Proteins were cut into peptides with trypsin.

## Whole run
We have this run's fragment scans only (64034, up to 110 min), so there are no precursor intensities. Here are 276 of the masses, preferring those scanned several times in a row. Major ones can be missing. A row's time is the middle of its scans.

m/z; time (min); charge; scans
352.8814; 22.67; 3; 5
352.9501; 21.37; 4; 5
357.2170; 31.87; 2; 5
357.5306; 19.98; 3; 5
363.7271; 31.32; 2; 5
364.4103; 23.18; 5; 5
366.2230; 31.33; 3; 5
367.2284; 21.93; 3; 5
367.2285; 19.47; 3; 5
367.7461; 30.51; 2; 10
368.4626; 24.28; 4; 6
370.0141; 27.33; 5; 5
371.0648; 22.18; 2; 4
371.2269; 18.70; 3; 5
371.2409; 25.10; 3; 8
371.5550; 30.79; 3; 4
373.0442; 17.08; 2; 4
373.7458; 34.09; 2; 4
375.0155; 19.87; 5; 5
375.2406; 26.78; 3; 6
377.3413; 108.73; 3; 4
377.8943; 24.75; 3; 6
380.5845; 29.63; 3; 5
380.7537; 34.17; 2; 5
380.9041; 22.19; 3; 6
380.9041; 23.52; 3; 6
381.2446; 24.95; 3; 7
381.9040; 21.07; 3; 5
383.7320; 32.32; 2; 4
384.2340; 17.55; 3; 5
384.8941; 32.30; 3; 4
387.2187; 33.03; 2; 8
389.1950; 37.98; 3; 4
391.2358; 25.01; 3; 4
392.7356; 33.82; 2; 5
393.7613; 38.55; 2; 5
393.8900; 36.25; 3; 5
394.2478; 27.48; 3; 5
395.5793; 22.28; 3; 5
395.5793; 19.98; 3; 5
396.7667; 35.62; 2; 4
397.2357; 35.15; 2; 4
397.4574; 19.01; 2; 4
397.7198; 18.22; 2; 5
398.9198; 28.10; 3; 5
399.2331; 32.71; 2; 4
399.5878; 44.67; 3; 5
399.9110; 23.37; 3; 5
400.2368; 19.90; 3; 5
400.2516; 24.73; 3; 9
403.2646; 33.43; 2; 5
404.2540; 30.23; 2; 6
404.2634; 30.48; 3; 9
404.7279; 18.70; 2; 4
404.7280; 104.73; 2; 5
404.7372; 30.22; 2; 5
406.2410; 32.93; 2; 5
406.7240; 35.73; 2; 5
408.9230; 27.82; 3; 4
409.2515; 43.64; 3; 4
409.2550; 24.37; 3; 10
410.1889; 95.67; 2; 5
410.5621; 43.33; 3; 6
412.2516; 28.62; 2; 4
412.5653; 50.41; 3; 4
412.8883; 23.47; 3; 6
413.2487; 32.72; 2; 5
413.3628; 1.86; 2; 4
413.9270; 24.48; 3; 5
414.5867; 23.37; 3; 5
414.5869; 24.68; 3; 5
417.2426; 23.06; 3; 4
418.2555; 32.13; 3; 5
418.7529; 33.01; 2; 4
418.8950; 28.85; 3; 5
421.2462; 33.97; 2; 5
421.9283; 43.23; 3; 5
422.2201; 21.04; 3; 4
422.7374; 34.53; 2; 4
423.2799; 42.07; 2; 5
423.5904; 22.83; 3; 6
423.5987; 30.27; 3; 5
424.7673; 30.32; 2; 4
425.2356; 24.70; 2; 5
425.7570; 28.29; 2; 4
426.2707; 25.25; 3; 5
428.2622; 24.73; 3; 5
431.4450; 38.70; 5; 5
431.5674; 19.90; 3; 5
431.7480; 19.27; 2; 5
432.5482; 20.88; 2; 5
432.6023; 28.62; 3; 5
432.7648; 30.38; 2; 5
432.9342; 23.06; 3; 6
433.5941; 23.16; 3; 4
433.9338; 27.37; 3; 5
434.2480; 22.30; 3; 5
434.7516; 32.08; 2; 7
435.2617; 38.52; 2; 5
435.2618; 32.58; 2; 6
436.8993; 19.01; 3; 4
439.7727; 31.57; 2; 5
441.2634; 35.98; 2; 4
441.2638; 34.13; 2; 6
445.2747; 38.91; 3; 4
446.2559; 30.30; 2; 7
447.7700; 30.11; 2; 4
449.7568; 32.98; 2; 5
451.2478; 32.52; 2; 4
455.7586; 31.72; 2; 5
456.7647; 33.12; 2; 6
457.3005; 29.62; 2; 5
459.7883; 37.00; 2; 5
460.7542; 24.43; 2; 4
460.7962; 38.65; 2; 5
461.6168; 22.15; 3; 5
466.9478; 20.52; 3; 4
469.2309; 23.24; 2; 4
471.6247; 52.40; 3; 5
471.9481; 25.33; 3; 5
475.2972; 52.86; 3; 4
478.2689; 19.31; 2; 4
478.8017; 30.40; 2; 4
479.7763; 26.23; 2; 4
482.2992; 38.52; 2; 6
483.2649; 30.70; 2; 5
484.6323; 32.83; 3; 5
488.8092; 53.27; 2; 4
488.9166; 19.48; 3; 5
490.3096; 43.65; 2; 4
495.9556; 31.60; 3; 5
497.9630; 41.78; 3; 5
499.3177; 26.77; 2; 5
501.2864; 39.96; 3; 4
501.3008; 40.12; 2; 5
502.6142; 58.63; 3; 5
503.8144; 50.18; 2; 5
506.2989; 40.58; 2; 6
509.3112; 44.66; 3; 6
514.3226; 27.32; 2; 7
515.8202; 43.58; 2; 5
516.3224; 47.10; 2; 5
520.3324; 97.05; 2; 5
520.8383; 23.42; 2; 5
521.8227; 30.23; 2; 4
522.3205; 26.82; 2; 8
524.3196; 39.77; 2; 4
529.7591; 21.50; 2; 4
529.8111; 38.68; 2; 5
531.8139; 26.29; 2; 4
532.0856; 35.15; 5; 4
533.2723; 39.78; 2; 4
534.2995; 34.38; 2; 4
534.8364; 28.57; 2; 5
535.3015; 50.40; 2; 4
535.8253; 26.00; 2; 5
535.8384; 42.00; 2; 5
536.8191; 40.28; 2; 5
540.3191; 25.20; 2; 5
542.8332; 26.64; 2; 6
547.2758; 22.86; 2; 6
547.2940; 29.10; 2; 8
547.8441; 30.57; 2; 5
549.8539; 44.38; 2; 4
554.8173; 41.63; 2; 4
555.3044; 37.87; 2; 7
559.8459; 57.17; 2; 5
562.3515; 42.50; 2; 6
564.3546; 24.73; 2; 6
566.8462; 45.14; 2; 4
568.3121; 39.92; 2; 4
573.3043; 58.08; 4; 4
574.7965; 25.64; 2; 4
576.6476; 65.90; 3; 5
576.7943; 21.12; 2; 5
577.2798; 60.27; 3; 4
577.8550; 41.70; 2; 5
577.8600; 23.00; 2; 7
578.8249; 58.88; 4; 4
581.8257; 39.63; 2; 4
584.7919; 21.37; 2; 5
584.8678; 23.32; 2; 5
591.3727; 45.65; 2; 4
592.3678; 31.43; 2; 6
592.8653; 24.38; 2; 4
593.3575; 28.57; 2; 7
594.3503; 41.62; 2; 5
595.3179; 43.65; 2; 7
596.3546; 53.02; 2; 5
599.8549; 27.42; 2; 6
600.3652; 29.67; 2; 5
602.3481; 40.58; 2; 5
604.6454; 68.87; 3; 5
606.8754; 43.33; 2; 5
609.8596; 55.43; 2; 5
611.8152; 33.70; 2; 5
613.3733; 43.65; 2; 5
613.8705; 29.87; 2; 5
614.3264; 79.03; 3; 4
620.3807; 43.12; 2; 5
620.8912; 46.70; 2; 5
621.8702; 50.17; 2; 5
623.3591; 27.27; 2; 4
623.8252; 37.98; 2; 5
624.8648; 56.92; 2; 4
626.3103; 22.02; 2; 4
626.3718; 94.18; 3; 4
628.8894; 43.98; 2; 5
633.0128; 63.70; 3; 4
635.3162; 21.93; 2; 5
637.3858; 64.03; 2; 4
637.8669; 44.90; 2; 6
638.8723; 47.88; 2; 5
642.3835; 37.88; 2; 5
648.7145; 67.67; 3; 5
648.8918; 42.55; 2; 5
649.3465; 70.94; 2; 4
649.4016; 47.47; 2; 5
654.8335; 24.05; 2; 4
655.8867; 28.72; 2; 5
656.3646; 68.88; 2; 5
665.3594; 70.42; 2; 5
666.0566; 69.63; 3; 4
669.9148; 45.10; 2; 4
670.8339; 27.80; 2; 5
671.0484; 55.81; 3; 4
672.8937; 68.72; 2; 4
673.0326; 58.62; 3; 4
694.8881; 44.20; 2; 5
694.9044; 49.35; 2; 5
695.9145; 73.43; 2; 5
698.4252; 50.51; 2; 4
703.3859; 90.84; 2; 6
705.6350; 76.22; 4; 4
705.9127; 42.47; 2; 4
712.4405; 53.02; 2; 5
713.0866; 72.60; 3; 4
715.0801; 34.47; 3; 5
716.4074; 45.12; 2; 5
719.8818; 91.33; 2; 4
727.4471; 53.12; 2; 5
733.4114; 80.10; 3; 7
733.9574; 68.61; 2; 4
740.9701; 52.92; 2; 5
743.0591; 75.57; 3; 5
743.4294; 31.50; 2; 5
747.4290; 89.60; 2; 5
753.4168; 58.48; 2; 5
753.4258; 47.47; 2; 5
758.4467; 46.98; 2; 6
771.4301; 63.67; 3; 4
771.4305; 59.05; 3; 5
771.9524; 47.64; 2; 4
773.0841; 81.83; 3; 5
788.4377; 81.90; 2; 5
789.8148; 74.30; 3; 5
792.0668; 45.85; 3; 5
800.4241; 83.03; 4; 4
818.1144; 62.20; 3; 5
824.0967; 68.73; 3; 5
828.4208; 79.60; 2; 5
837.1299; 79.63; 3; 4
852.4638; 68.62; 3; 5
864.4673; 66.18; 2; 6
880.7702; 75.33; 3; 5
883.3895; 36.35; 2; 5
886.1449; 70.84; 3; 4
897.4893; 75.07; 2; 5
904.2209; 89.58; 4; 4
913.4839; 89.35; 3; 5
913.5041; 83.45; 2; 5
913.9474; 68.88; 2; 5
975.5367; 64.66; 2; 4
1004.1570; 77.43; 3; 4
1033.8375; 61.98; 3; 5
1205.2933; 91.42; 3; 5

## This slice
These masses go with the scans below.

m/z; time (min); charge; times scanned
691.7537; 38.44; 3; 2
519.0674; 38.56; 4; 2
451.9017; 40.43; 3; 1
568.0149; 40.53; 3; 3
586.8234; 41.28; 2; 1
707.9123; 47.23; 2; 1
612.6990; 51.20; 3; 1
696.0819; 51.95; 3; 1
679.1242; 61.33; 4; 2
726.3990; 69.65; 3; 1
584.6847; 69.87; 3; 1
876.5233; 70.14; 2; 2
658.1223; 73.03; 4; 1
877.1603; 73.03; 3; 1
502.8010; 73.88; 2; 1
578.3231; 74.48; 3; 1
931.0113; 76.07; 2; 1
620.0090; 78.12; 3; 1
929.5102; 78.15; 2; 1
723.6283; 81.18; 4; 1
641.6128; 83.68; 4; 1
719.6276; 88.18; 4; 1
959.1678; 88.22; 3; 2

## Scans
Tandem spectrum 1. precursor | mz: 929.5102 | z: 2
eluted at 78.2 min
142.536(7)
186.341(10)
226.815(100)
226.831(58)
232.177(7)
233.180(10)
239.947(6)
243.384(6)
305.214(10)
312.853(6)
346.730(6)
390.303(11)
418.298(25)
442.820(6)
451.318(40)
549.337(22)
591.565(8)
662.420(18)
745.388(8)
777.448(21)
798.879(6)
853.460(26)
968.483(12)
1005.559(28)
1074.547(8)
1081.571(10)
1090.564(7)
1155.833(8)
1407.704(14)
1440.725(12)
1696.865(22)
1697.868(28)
Peak labels:
mz,ion
451.318,y1
1005.559,b6
853.460,y5
418.298,b1
549.337,b2
777.448,b4
662.420,b3
1407.704,b10
968.483,y6
1440.725,y10
390.303,a1
305.214,whole tag
1081.571,y7
Best hit: [+304.2071]-IMIDLDGTEN[+0.9840]K[+304.2071] 0.98

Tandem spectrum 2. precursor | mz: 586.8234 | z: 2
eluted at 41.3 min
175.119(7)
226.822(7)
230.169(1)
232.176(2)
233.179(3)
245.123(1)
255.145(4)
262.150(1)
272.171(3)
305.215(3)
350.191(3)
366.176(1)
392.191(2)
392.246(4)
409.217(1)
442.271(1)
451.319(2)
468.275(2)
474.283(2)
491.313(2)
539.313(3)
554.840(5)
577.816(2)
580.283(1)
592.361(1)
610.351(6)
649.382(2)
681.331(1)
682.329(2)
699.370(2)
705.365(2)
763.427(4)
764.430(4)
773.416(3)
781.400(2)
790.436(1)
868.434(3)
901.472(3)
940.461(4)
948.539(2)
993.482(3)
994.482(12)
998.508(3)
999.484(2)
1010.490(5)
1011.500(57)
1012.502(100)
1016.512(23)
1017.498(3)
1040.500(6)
Peak labels:
mz,ion
175.119,y1
610.351,b3
255.145,y2-NH3
773.416,b4
305.215,whole tag
272.171,y2
901.472,b5
539.313,b2
705.365,y6
577.816,prec-H2O^2
468.275,b1
Best hit: [+304.2071]-YAAYQPR 0.90
Apparently also in the isolation window: [+304.2071]-SVTGNFSR (2+, m/z 586.32): y2 262.150, y3 409.217, b2 491.313, y5 580.283, b3 592.361, b4 649.382, y6 681.331, b5 763.427

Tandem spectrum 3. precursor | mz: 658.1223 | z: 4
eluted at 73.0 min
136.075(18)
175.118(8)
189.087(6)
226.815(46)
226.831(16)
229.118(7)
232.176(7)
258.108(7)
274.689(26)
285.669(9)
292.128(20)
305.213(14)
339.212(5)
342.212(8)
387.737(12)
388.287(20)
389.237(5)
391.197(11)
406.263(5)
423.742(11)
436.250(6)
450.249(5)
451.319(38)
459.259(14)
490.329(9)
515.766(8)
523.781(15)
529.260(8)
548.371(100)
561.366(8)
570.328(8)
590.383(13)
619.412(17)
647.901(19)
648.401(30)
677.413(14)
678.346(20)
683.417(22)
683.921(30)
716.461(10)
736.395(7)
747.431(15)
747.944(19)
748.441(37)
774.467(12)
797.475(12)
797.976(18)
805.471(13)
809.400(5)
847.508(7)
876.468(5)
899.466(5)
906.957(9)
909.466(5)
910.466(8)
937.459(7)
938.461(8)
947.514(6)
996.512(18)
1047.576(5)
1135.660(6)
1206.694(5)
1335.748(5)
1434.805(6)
Peak labels:
mz,ion
548.371,y2
451.319,y1
683.921,y8^2+i
648.401,y7^2+i
274.689,y2^2
683.417,y8^2
747.944,y9^2
647.901,y7^2
797.976,y10^2+i
136.075,Y immonium
619.412,y3
305.213,whole tag
805.471,y5
797.475,y10^2
391.197,internal-VYQ
561.366,internal-AGK[+304.2071]
938.461,b9+i
529.260,b6-H2O
258.108,b3-H2O
937.459,b9
189.087,b2
809.400,b8
909.466,a9
Best hit: TSSTGLVYQVVEAGK[+304.2071]GEAPK[+304.2071] 0.99

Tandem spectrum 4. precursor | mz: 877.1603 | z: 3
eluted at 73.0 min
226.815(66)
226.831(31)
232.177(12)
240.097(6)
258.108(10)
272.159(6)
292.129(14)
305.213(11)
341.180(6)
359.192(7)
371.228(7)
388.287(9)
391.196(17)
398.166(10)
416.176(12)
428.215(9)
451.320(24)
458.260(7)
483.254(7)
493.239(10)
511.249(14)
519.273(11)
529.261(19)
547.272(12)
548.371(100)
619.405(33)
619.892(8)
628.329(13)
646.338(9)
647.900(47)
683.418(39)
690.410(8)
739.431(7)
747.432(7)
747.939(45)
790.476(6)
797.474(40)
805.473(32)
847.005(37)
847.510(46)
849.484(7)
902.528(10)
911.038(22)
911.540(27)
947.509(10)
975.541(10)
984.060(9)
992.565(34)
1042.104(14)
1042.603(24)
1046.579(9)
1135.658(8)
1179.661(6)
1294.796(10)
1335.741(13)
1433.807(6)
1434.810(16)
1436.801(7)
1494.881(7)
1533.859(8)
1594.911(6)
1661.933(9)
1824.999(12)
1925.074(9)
The same neutral mass as scan 3, in a different charge state and at about the same time. The peaks in common include that scan's y1, y2, y3, y5, y7^2, y8^2, y9^2 and y10^2.
Peak labels:
mz,ion
548.371,y2
647.900,y7^2
847.510,y11^2+i
747.939,y9^2
797.474,y10^2
683.418,y8^2
847.005,y11^2
992.565,y13^2
619.405,y3
805.473,y5
911.540,y12^2+i
451.320,y1
1042.603,y14^2+i
911.038,y12^2
529.261,b6-H2O
391.196,internal-VYQ
292.129,internal-YQ
1042.104,y14^2
628.329,b7-H2O
416.176,b5-H2O
1824.999,b15
547.272,b6
305.213,whole tag
519.273,a6
1294.796,y7
258.108,b3-H2O
902.528,y12-NH3^2
646.338,b7
984.060,y13-NH3^2
690.410,internal-EAGK[+304.2071]
739.431,y9-NH3^2
359.192,internal-STGL
1494.881,y9
371.228,internal-TGLV
272.159,internal-TGL
Best hit: TSSTGLVYQVVEAGK[+304.2071]GEAPK[+304.2071] 0.99

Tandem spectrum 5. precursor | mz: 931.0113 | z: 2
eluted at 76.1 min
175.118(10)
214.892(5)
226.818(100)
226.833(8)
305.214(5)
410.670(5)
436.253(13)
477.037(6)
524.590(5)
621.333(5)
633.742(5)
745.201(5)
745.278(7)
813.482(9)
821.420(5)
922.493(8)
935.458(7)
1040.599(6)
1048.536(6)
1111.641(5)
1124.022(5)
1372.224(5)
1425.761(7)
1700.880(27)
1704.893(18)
Peak labels:
mz,ion
436.253,b1
175.118,y1
813.482,y7
922.493,prec-NH3^2
1425.761,y13
935.458,b6
1040.599,y9
1048.536,b7
821.420,b5
621.333,b3
1111.641,y10
305.214,whole tag
Best hit: [+304.2071]-MANQ[+0.9840]ANIPVITLDR 0.95

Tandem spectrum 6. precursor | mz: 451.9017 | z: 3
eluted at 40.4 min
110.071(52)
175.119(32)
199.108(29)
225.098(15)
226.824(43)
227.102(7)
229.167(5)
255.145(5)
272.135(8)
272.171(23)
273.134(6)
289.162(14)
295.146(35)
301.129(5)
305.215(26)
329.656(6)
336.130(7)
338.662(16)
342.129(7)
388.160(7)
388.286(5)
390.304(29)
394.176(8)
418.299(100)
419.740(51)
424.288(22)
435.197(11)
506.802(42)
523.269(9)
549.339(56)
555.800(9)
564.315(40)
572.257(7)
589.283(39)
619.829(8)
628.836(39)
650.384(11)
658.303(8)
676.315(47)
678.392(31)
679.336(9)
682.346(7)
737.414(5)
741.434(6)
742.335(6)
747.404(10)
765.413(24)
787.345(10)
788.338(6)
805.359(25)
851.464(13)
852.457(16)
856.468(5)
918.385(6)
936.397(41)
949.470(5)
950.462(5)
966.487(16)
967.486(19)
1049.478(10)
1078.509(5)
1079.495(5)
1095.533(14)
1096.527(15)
Peak labels:
mz,ion
418.299,b1
549.339,b2
110.071,H immonium
676.315,y5
936.397,y7
589.283,y4
295.146,y4^2
175.119,y1
390.304,a1
305.215,whole tag
805.359,y6
765.413,b4
338.662,y5^2
225.098,internal-SH
289.162,y2
435.197,y3-NH3
650.384,a3
747.404,b4-H2O
787.345,y6-H2O
394.176,y6-H2O^2
658.303,y5-H2O
272.135,y2-NH3
572.257,y4-NH3
388.160,internal-SHY
329.656,y5-H2O^2
788.338,y6-NH3
918.385,y7-H2O
273.134,internal-HY-CO
301.129,internal-HY
737.414,a4
Best hit: [+304.2071]-LMESHYNR 0.99

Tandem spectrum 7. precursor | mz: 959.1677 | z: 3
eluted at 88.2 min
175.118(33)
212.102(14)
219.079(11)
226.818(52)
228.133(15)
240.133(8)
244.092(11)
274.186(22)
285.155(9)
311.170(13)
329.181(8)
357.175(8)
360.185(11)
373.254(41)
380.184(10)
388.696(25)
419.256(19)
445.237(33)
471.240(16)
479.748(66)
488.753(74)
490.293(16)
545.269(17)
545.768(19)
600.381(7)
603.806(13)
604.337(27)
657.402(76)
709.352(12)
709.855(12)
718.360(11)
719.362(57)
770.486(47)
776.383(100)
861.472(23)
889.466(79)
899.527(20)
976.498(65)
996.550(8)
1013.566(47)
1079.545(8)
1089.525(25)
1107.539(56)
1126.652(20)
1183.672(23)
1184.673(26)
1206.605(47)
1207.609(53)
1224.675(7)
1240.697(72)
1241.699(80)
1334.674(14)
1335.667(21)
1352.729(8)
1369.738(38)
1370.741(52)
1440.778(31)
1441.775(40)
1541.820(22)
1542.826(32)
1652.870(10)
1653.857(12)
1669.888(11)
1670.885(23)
Peak labels:
mz,ion
776.383,b5
1241.699,y12+i
889.466,b6
657.402,y6
1240.697,y12
976.498,b7
719.362,b4
1107.539,b8
1207.609,b9+i
1370.741,y13+i
1206.605,b9
1013.566,y9
770.486,y7
373.254,y3
1441.775,y14+i
1369.738,y13
175.118,y1
1542.826,y15+i
1440.778,y14
604.337,b3
1184.673,y11+i
1089.525,b8-H2O
1183.672,y11
861.472,a6
1541.820,y15
274.186,y2
1335.667,b10+i
899.527,y8
1126.652,y10
419.256,b1
490.293,b2
228.133,internal-VQ
1334.674,b10
311.170,internal-VQT-H2O
219.079,internal-SM
244.092,internal-NE
1669.888,y16
285.155,internal-GLN
996.550,y9-NH3
357.175,internal-LNE
1079.545,a8
329.181,internal-VQT
600.381,y5
Best hit: [+304.2071]-NANDGISMVQTAEGGLNEIGNIVVR 0.99

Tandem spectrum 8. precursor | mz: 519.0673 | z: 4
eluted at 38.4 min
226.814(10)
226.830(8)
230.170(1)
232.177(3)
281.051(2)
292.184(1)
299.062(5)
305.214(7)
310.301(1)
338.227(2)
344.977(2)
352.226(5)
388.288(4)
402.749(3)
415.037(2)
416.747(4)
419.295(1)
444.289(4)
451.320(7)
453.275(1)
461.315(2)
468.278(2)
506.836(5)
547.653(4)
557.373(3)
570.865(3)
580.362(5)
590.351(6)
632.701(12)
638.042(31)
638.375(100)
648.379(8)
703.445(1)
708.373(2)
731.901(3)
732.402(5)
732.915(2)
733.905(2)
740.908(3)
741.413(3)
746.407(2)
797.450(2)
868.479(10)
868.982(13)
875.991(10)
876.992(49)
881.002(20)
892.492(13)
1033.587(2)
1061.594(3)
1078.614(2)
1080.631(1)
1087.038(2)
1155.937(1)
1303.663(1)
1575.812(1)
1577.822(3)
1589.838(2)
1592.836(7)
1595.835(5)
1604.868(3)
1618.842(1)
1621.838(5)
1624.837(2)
Peak labels:
mz,ion
451.320,y1
305.214,whole tag
352.226,b3^2
580.362,y2
506.836,y3^2
416.747,b4^2
557.373,b2-NH3
570.865,y4^2
1061.594,b6
338.227,y3^3
461.315,b1
703.445,b3
Best hit: [+304.2071]-RIEETQK[+304.2071]EK[+304.2071] 0.90

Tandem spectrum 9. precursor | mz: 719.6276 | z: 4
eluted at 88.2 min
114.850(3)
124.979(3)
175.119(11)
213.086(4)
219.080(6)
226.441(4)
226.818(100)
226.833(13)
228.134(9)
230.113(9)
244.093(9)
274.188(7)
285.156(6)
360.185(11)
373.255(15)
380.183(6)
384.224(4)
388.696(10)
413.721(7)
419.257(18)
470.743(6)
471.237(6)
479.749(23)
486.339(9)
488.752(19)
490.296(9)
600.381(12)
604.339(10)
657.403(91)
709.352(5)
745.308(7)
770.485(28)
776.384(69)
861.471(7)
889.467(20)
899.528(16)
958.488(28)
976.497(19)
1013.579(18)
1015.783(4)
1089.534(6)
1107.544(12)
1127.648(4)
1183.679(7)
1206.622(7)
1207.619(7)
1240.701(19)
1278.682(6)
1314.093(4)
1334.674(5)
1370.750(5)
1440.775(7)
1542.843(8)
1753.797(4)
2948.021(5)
Same neutral mass as scan 7, at another charge and at about the same time. Shared peaks include scan 7's y5, y6, y7, y8, y9, y11, y12 and y14.
Peak labels:
mz,ion
657.403,y6
776.384,b5
770.485,y7
958.488,b7-H2O
889.467,b6
1240.701,y12
976.497,b7
1013.579,y9
419.257,b1
899.528,y8
373.255,y3
1107.544,b8
600.381,y5
175.119,y1
604.339,b3
228.134,internal-VQ
230.113,internal-QT
486.339,y4
490.296,b2
244.093,internal-NE
861.471,a6
1183.679,y11
274.188,y2
1207.619,b9+i
1206.622,b9
1440.775,y14
285.156,internal-GLN
1089.534,b8-H2O
219.080,internal-SM
1334.674,b10
384.224,internal-GNIV
Best hit: [+304.2071]-NANDGISMVQTAEGGLNEIGNIVVR 0.99

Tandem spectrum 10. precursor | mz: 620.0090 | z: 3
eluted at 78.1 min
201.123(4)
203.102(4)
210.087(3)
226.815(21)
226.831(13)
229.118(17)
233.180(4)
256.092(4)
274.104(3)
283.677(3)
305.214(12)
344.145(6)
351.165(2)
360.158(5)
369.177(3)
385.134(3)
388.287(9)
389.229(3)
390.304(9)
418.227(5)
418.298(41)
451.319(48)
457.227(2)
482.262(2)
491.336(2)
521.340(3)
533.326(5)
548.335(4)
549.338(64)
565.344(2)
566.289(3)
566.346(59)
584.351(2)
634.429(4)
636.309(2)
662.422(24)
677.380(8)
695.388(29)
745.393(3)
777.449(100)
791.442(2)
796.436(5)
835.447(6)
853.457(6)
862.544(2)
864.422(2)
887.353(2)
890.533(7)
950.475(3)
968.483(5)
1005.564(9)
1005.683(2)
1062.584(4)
Same neutral mass as scan 1, in a different charge state and at about the same time. The peaks in common include that scan's b1, b2, b3, b4, b6, y1, y5 and y6.
Peak labels:
mz,ion
777.449,b4
549.338,b2
566.346,y2
451.319,y1
418.298,b1
695.388,y3
662.422,b3
229.118,internal-ID
305.214,whole tag
390.304,a1
1005.564,b6
677.380,y3-H2O
890.533,b5
853.457,y5
835.447,y5-H2O
344.145,internal-DLD
418.227,y5-H2O^2
968.483,y6
360.158,internal-MID
796.436,y4
201.123,internal-ID-CO
256.092,internal-DGT-H2O
548.335,y2-H2O
1062.584,b7
634.429,a3
950.475,y6-H2O
521.340,a2
283.677,y2^2
274.104,internal-DGT
457.227,internal-IDLD
Best hit: [+304.2071]-IMIDLDGTEN[+0.9840]K[+304.2071] 0.99

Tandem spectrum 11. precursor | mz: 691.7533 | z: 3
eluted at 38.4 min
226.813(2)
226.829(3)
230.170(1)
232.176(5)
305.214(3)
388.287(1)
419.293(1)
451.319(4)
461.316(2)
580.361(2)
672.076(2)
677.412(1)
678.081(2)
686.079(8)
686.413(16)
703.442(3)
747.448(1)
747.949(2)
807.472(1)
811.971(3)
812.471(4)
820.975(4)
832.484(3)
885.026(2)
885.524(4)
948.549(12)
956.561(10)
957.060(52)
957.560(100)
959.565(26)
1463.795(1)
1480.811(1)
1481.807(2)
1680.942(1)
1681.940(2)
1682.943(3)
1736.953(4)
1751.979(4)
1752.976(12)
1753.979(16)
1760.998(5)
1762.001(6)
Same neutral mass as scan 8, in a different charge state and at about the same time. Recurring here: scan 8's b1, b3, y1 and y2.
Peak labels:
mz,ion
686.413,b3-NH3
686.079,prec-NH3^3
812.471,b8^2+i
451.319,y1
305.214,whole tag
703.442,b3
811.971,b8^2
832.484,b4
461.316,b1
580.361,y2
747.949,b7^2+i
747.448,b7^2
Best hit: [+304.2071]-RIEETQK[+304.2071]EK[+304.2071] 0.90

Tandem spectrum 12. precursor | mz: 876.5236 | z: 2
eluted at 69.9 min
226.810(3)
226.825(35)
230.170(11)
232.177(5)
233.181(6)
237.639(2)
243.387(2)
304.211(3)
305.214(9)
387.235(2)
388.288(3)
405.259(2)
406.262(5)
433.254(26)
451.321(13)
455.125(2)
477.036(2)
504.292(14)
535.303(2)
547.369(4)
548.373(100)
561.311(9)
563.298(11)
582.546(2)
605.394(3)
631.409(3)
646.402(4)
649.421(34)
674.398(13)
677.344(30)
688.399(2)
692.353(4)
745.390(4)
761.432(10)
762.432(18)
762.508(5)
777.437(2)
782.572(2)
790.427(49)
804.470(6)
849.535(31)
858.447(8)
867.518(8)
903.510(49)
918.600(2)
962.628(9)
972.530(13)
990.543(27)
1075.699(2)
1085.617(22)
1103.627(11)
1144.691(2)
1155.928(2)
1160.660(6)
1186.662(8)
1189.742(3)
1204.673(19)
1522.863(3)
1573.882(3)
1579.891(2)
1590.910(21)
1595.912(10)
Peak labels:
mz,ion
548.373,y2
790.427,b4
903.510,b5
649.421,y3
849.535,y5
677.344,b3
990.543,b6
1085.617,b7-H2O
1204.673,b8
762.432,a4
451.321,y1
972.530,b6-H2O
1103.627,b7
563.298,b2
962.628,y6
305.214,whole tag
1186.662,b8-H2O
867.518,prec-H2O^2
406.262,a1
762.508,y4
1189.742,y8
631.409,y3-H2O
1075.699,y7
535.303,a2
Best hit: [+304.2071]-EENLISITPK[+304.2071] 0.99

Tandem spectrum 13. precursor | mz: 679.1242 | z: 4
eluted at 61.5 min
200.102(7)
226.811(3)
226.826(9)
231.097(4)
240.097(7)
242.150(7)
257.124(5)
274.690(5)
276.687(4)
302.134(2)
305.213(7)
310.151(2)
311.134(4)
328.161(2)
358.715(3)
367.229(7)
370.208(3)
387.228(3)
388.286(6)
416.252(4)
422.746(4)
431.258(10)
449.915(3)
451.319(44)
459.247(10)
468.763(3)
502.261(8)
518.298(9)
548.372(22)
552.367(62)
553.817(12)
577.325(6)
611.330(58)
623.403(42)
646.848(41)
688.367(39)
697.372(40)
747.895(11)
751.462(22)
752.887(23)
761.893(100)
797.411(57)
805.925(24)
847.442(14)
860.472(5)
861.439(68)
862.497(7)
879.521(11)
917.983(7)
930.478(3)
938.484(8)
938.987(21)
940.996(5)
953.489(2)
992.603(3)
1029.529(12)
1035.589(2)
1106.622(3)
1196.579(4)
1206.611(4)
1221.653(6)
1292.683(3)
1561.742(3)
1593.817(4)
Peak labels:
mz,ion
761.893,b11^2
861.439,b13^2
552.367,y2
611.330,b8^2
797.411,b12^2
451.319,y1
623.403,y3
646.848,b9^2
697.372,b10^2
688.367,b10-H2O^2
752.887,b11-H2O^2
751.462,y4
553.817,b7^2
879.521,y5
431.258,y5-H2O^2
518.298,b6^2
917.983,b14^2
200.102,internal-AQ
242.150,internal-QI
367.229,y4-H2O^2
862.497,y5-NH3
305.213,whole tag
1221.653,b8
257.124,internal-QQ
1593.817,b12
231.097,internal-TE
276.687,y2^2
1106.622,b7
468.763,b5^2
1292.683,b9
992.603,y6
370.208,internal-QIQ
328.161,internal-QQA
1035.589,b6
302.134,internal-ATE
Best hit: [+304.2071]-RYTPNVADATEAQIQQATK[+304.2071] 0.99

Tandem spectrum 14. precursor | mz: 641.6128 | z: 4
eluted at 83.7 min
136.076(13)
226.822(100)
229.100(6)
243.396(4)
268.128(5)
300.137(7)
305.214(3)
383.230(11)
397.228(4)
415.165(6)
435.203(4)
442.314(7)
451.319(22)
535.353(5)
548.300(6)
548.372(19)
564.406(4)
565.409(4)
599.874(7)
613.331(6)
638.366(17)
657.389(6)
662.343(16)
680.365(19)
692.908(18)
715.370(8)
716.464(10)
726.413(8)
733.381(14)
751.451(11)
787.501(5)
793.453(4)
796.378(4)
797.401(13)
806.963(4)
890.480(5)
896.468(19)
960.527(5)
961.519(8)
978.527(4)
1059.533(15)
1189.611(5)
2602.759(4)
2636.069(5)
Peak labels:
mz,ion
451.319,y1
680.365,b3
692.908,y6^2
442.314,y2^2
599.874,y4^2
657.389,y5^2
535.353,y3^2
305.214,whole tag
Best hit: [+304.2071]-VM[+15.9949]EIADTVADEWK[+304.2071]K[+304.2071] 0.99

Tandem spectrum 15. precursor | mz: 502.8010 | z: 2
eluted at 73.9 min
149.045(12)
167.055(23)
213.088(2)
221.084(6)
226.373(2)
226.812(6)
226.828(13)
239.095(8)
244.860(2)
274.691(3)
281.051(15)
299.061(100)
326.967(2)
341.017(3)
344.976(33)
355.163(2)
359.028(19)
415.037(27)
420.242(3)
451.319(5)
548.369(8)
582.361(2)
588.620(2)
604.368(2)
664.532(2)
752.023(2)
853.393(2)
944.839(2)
Peak labels: none made
Best hit: no reliable match

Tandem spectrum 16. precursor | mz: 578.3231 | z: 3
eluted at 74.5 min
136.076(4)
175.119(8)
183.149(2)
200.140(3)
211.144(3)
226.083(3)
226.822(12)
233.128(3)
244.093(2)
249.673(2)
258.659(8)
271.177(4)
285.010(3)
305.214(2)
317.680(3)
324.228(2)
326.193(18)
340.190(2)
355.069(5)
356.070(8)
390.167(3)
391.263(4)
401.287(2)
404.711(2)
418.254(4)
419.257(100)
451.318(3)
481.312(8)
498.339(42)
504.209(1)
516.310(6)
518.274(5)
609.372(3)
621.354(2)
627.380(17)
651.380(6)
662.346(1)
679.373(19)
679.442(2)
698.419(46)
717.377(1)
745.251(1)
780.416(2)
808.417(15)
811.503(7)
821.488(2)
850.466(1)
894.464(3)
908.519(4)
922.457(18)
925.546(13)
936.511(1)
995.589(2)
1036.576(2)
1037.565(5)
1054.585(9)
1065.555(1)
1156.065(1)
Peak labels:
mz,ion
419.257,b1
698.419,y6
498.339,y4
679.373,b3
922.457,b5
627.380,y5
808.417,b4
925.546,y8
1054.585,y9
175.119,y1
481.312,y4-NH3
811.503,y7
651.380,a3
516.310,b2
1037.565,y9-NH3
271.177,y2-NH3
908.519,y8-NH3
136.076,Y immonium
391.263,a1
211.144,internal-PL
609.372,y5-H2O
390.167,internal-PYE
226.083,internal-EN-H2O
894.464,a5
305.214,whole tag
244.093,internal-EN
1036.576,y9-H2O
249.673,y4^2
401.287,y3
183.149,internal-PL-CO
780.416,a4
324.228,internal-PLI
662.346,b3-NH3
504.209,internal-PYEN
Best hit: [+304.2071]-NPYENLAEPLIR 0.99

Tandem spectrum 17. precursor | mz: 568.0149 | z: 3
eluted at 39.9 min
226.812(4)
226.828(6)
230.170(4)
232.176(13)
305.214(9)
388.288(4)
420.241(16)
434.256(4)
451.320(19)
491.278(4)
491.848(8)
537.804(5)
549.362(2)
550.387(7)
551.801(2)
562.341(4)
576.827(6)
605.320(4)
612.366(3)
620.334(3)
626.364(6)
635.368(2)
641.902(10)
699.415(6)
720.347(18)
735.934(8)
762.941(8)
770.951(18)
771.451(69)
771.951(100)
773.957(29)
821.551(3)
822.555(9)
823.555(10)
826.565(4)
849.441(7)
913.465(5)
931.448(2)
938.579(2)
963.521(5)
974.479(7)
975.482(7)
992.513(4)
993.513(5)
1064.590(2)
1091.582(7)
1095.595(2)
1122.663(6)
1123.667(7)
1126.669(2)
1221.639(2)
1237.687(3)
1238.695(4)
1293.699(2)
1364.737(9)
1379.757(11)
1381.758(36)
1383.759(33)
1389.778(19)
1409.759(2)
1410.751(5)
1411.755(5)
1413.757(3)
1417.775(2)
Peak labels:
mz,ion
451.320,y1
720.347,b4
420.241,b1
641.902,y6^2
305.214,whole tag
491.848,y3^2
550.387,y2
576.827,b5^2
626.364,b6^2
605.320,b3
562.341,prec-NH3^3
491.278,b2
549.362,y4^2
Best hit: [+304.2071]-DANDK[+304.2071]VK[+304.2071] 0.99

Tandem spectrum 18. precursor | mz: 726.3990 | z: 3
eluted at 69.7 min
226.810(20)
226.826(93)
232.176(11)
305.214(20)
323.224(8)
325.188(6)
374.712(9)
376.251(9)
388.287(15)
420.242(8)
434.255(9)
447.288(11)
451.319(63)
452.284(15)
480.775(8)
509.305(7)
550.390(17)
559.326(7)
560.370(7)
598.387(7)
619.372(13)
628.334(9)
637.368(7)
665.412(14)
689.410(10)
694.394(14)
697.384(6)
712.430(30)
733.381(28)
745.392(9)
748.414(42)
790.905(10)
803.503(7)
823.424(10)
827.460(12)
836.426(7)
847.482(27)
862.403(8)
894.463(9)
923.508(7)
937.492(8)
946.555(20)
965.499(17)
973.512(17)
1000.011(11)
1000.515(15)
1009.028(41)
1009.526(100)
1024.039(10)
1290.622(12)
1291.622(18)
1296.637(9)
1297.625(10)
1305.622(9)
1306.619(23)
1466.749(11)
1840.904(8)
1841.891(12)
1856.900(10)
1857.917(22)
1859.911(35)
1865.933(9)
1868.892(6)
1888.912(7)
Peak labels:
mz,ion
451.319,y1
712.430,y3
733.381,b11^2
305.214,whole tag
827.460,y4
447.288,b2
689.410,b4
376.251,b1
480.775,b6^2
560.370,b3
598.387,y2
Best hit: [+304.2071]-AAIERDFGSVDNFK[+304.2071] 0.99

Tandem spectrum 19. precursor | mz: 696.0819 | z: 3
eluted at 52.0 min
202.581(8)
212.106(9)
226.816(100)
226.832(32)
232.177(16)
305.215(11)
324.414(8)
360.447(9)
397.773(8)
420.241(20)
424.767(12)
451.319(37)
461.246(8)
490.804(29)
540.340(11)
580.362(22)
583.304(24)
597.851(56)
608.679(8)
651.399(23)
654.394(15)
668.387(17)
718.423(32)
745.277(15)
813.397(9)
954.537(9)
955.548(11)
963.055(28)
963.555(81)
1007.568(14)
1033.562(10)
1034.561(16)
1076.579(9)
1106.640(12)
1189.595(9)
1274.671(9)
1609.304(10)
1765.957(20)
Peak labels:
mz,ion
597.851,b6^2
451.319,y1
718.423,b8^2
490.804,b4^2
651.399,y3
580.362,y2
654.394,b7^2
1007.568,y6
1106.640,y7
305.215,whole tag
540.340,b5^2
397.773,b2^2
Best hit: [+304.2071]-K[+304.2071]GADVDLQAEK[+304.2071] 0.99

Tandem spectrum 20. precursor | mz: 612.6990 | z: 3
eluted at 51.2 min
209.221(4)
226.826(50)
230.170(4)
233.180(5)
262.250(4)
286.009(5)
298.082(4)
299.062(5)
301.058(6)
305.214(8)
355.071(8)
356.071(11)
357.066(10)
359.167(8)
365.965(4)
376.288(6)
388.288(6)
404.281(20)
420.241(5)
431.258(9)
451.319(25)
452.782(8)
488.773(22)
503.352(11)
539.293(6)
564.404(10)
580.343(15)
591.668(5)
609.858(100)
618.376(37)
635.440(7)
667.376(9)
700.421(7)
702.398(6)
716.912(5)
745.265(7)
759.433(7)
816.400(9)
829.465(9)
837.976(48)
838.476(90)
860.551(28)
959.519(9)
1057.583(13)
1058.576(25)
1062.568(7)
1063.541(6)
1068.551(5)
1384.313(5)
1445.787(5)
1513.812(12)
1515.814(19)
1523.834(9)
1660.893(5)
Peak labels:
mz,ion
451.319,y1
404.281,b1
503.352,b2
564.404,y2
667.376,y9^2
959.519,y6-NH3
305.214,whole tag
635.440,y3
376.288,a1
716.912,y10^2
Best hit: [+304.2071]-VVNSRDPEALK[+304.2071] 0.70; other 0.30

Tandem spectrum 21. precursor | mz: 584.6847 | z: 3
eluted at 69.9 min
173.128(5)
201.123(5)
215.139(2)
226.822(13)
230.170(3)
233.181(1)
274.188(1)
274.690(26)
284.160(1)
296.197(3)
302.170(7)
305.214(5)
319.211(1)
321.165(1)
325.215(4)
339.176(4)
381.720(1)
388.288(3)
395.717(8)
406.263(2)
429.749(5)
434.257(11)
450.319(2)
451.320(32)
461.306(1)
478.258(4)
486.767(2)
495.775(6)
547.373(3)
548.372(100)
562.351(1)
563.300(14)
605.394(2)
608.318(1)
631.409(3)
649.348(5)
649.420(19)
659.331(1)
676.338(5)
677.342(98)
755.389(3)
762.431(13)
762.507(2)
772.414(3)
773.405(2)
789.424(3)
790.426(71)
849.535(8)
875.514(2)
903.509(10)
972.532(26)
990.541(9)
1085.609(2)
The same neutral mass as scan 12, at another charge and at about the same time. Shared peaks include that scan's b4, b5, b6, y1, y2, y3, y4 and y5.
Peak labels:
mz,ion
548.372,y2
677.342,b3
790.426,b4
451.320,y1
274.690,y2^2
972.532,b6-H2O
649.420,y3
563.300,b2
762.431,a4
434.257,b1
903.509,b5
990.541,b6
849.535,y5
302.170,internal-SIT
649.348,a3
305.214,whole tag
173.128,internal-IS-CO
201.123,internal-IS
325.215,y3^2
631.409,y3-H2O
772.414,b4-H2O
215.139,internal-IT
762.507,y4
406.263,a1
773.405,b4-NH3
1085.609,b7-H2O
875.514,a5
659.331,b3-H2O
284.160,internal-SIT-H2O
Best hit: [+304.2071]-EENLISITPK[+304.2071] 0.99

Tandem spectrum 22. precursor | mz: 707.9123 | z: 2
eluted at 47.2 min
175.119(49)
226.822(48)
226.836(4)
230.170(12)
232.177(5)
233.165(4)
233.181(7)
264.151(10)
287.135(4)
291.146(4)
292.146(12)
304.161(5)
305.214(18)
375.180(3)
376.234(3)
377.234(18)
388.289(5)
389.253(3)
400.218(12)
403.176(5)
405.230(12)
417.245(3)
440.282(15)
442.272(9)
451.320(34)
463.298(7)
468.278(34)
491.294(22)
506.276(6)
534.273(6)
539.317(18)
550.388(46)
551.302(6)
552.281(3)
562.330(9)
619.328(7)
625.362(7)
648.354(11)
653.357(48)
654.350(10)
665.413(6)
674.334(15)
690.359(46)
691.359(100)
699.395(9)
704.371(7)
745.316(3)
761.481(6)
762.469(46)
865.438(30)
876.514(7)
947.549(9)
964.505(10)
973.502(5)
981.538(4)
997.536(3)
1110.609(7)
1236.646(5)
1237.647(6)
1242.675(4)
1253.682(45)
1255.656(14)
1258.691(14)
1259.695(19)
Peak labels: none made
Best hit: unidentified

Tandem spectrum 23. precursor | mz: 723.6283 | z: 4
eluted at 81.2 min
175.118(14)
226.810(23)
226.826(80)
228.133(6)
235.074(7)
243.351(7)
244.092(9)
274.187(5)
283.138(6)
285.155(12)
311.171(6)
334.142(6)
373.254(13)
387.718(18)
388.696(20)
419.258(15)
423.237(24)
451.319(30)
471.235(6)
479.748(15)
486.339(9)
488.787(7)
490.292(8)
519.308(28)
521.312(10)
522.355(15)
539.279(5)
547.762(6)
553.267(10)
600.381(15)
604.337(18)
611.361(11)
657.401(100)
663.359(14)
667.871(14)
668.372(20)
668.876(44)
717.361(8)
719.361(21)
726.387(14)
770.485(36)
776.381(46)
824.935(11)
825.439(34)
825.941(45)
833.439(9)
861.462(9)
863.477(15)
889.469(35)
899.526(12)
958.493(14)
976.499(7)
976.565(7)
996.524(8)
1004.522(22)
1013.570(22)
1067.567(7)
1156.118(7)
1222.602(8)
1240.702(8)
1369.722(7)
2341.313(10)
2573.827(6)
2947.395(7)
Compared with scan 9, the neutral mass is about 16.00 Da heavier. The peaks in common include scan 9's y3, y4, y5, y6, y7, y8, y9 and y12. Moved by the same mass: that scan's b9 to 1222.602.
Peak labels:
mz,ion
657.401,y6
776.381,b5
770.485,y7
889.469,b6
1013.570,y9
719.361,b4
604.337,b3
419.258,b1
600.381,y5
958.493,y18^2
175.118,y1
373.254,y3
899.526,y8
285.155,internal-GLN
486.339,y4
244.092,internal-EGG
490.292,b2
1240.702,y12
1222.602,b9
976.499,b7
228.133,internal-GGL
334.142,internal-SM[+15.9949]V
274.187,y2
Best hit: [+304.2071]-NANDGISM[+15.9949]VQTAEGGLNEIGNIVVR 0.99

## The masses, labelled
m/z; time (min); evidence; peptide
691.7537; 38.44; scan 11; [+304.2071]-RIEETQK[+304.2071]EK[+304.2071]
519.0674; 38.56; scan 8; [+304.2071]-RIEETQK[+304.2071]EK[+304.2071]
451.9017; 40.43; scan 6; [+304.2071]-LMESHYNR
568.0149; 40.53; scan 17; [+304.2071]-DANDK[+304.2071]VK[+304.2071]
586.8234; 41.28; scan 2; [+304.2071]-YAAYQPR
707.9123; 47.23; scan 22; no label
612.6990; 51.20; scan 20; [+304.2071]-VVNSRDPEALK[+304.2071] (uncertain)
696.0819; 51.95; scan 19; [+304.2071]-K[+304.2071]GADVDLQAEK[+304.2071]
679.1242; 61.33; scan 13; [+304.2071]-RYTPNVADATEAQIQQATK[+304.2071]
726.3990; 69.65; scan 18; [+304.2071]-AAIERDFGSVDNFK[+304.2071]
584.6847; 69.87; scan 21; [+304.2071]-EENLISITPK[+304.2071]
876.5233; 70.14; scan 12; [+304.2071]-EENLISITPK[+304.2071]
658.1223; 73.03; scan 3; TSSTGLVYQVVEAGK[+304.2071]GEAPK[+304.2071]
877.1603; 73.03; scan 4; TSSTGLVYQVVEAGK[+304.2071]GEAPK[+304.2071]
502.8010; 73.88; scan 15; no label
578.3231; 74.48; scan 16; [+304.2071]-NPYENLAEPLIR
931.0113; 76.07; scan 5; [+304.2071]-MANQ[+0.9840]ANIPVITLDR
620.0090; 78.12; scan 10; [+304.2071]-IMIDLDGTEN[+0.9840]K[+304.2071]
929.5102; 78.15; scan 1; [+304.2071]-IMIDLDGTEN[+0.9840]K[+304.2071]
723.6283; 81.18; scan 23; [+304.2071]-NANDGISM[+15.9949]VQTAEGGLNEIGNIVVR
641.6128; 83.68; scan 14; [+304.2071]-VM[+15.9949]EIADTVADEWK[+304.2071]K[+304.2071]
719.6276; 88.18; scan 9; [+304.2071]-NANDGISMVQTAEGGLNEIGNIVVR
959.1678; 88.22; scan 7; [+304.2071]-NANDGISMVQTAEGGLNEIGNIVVR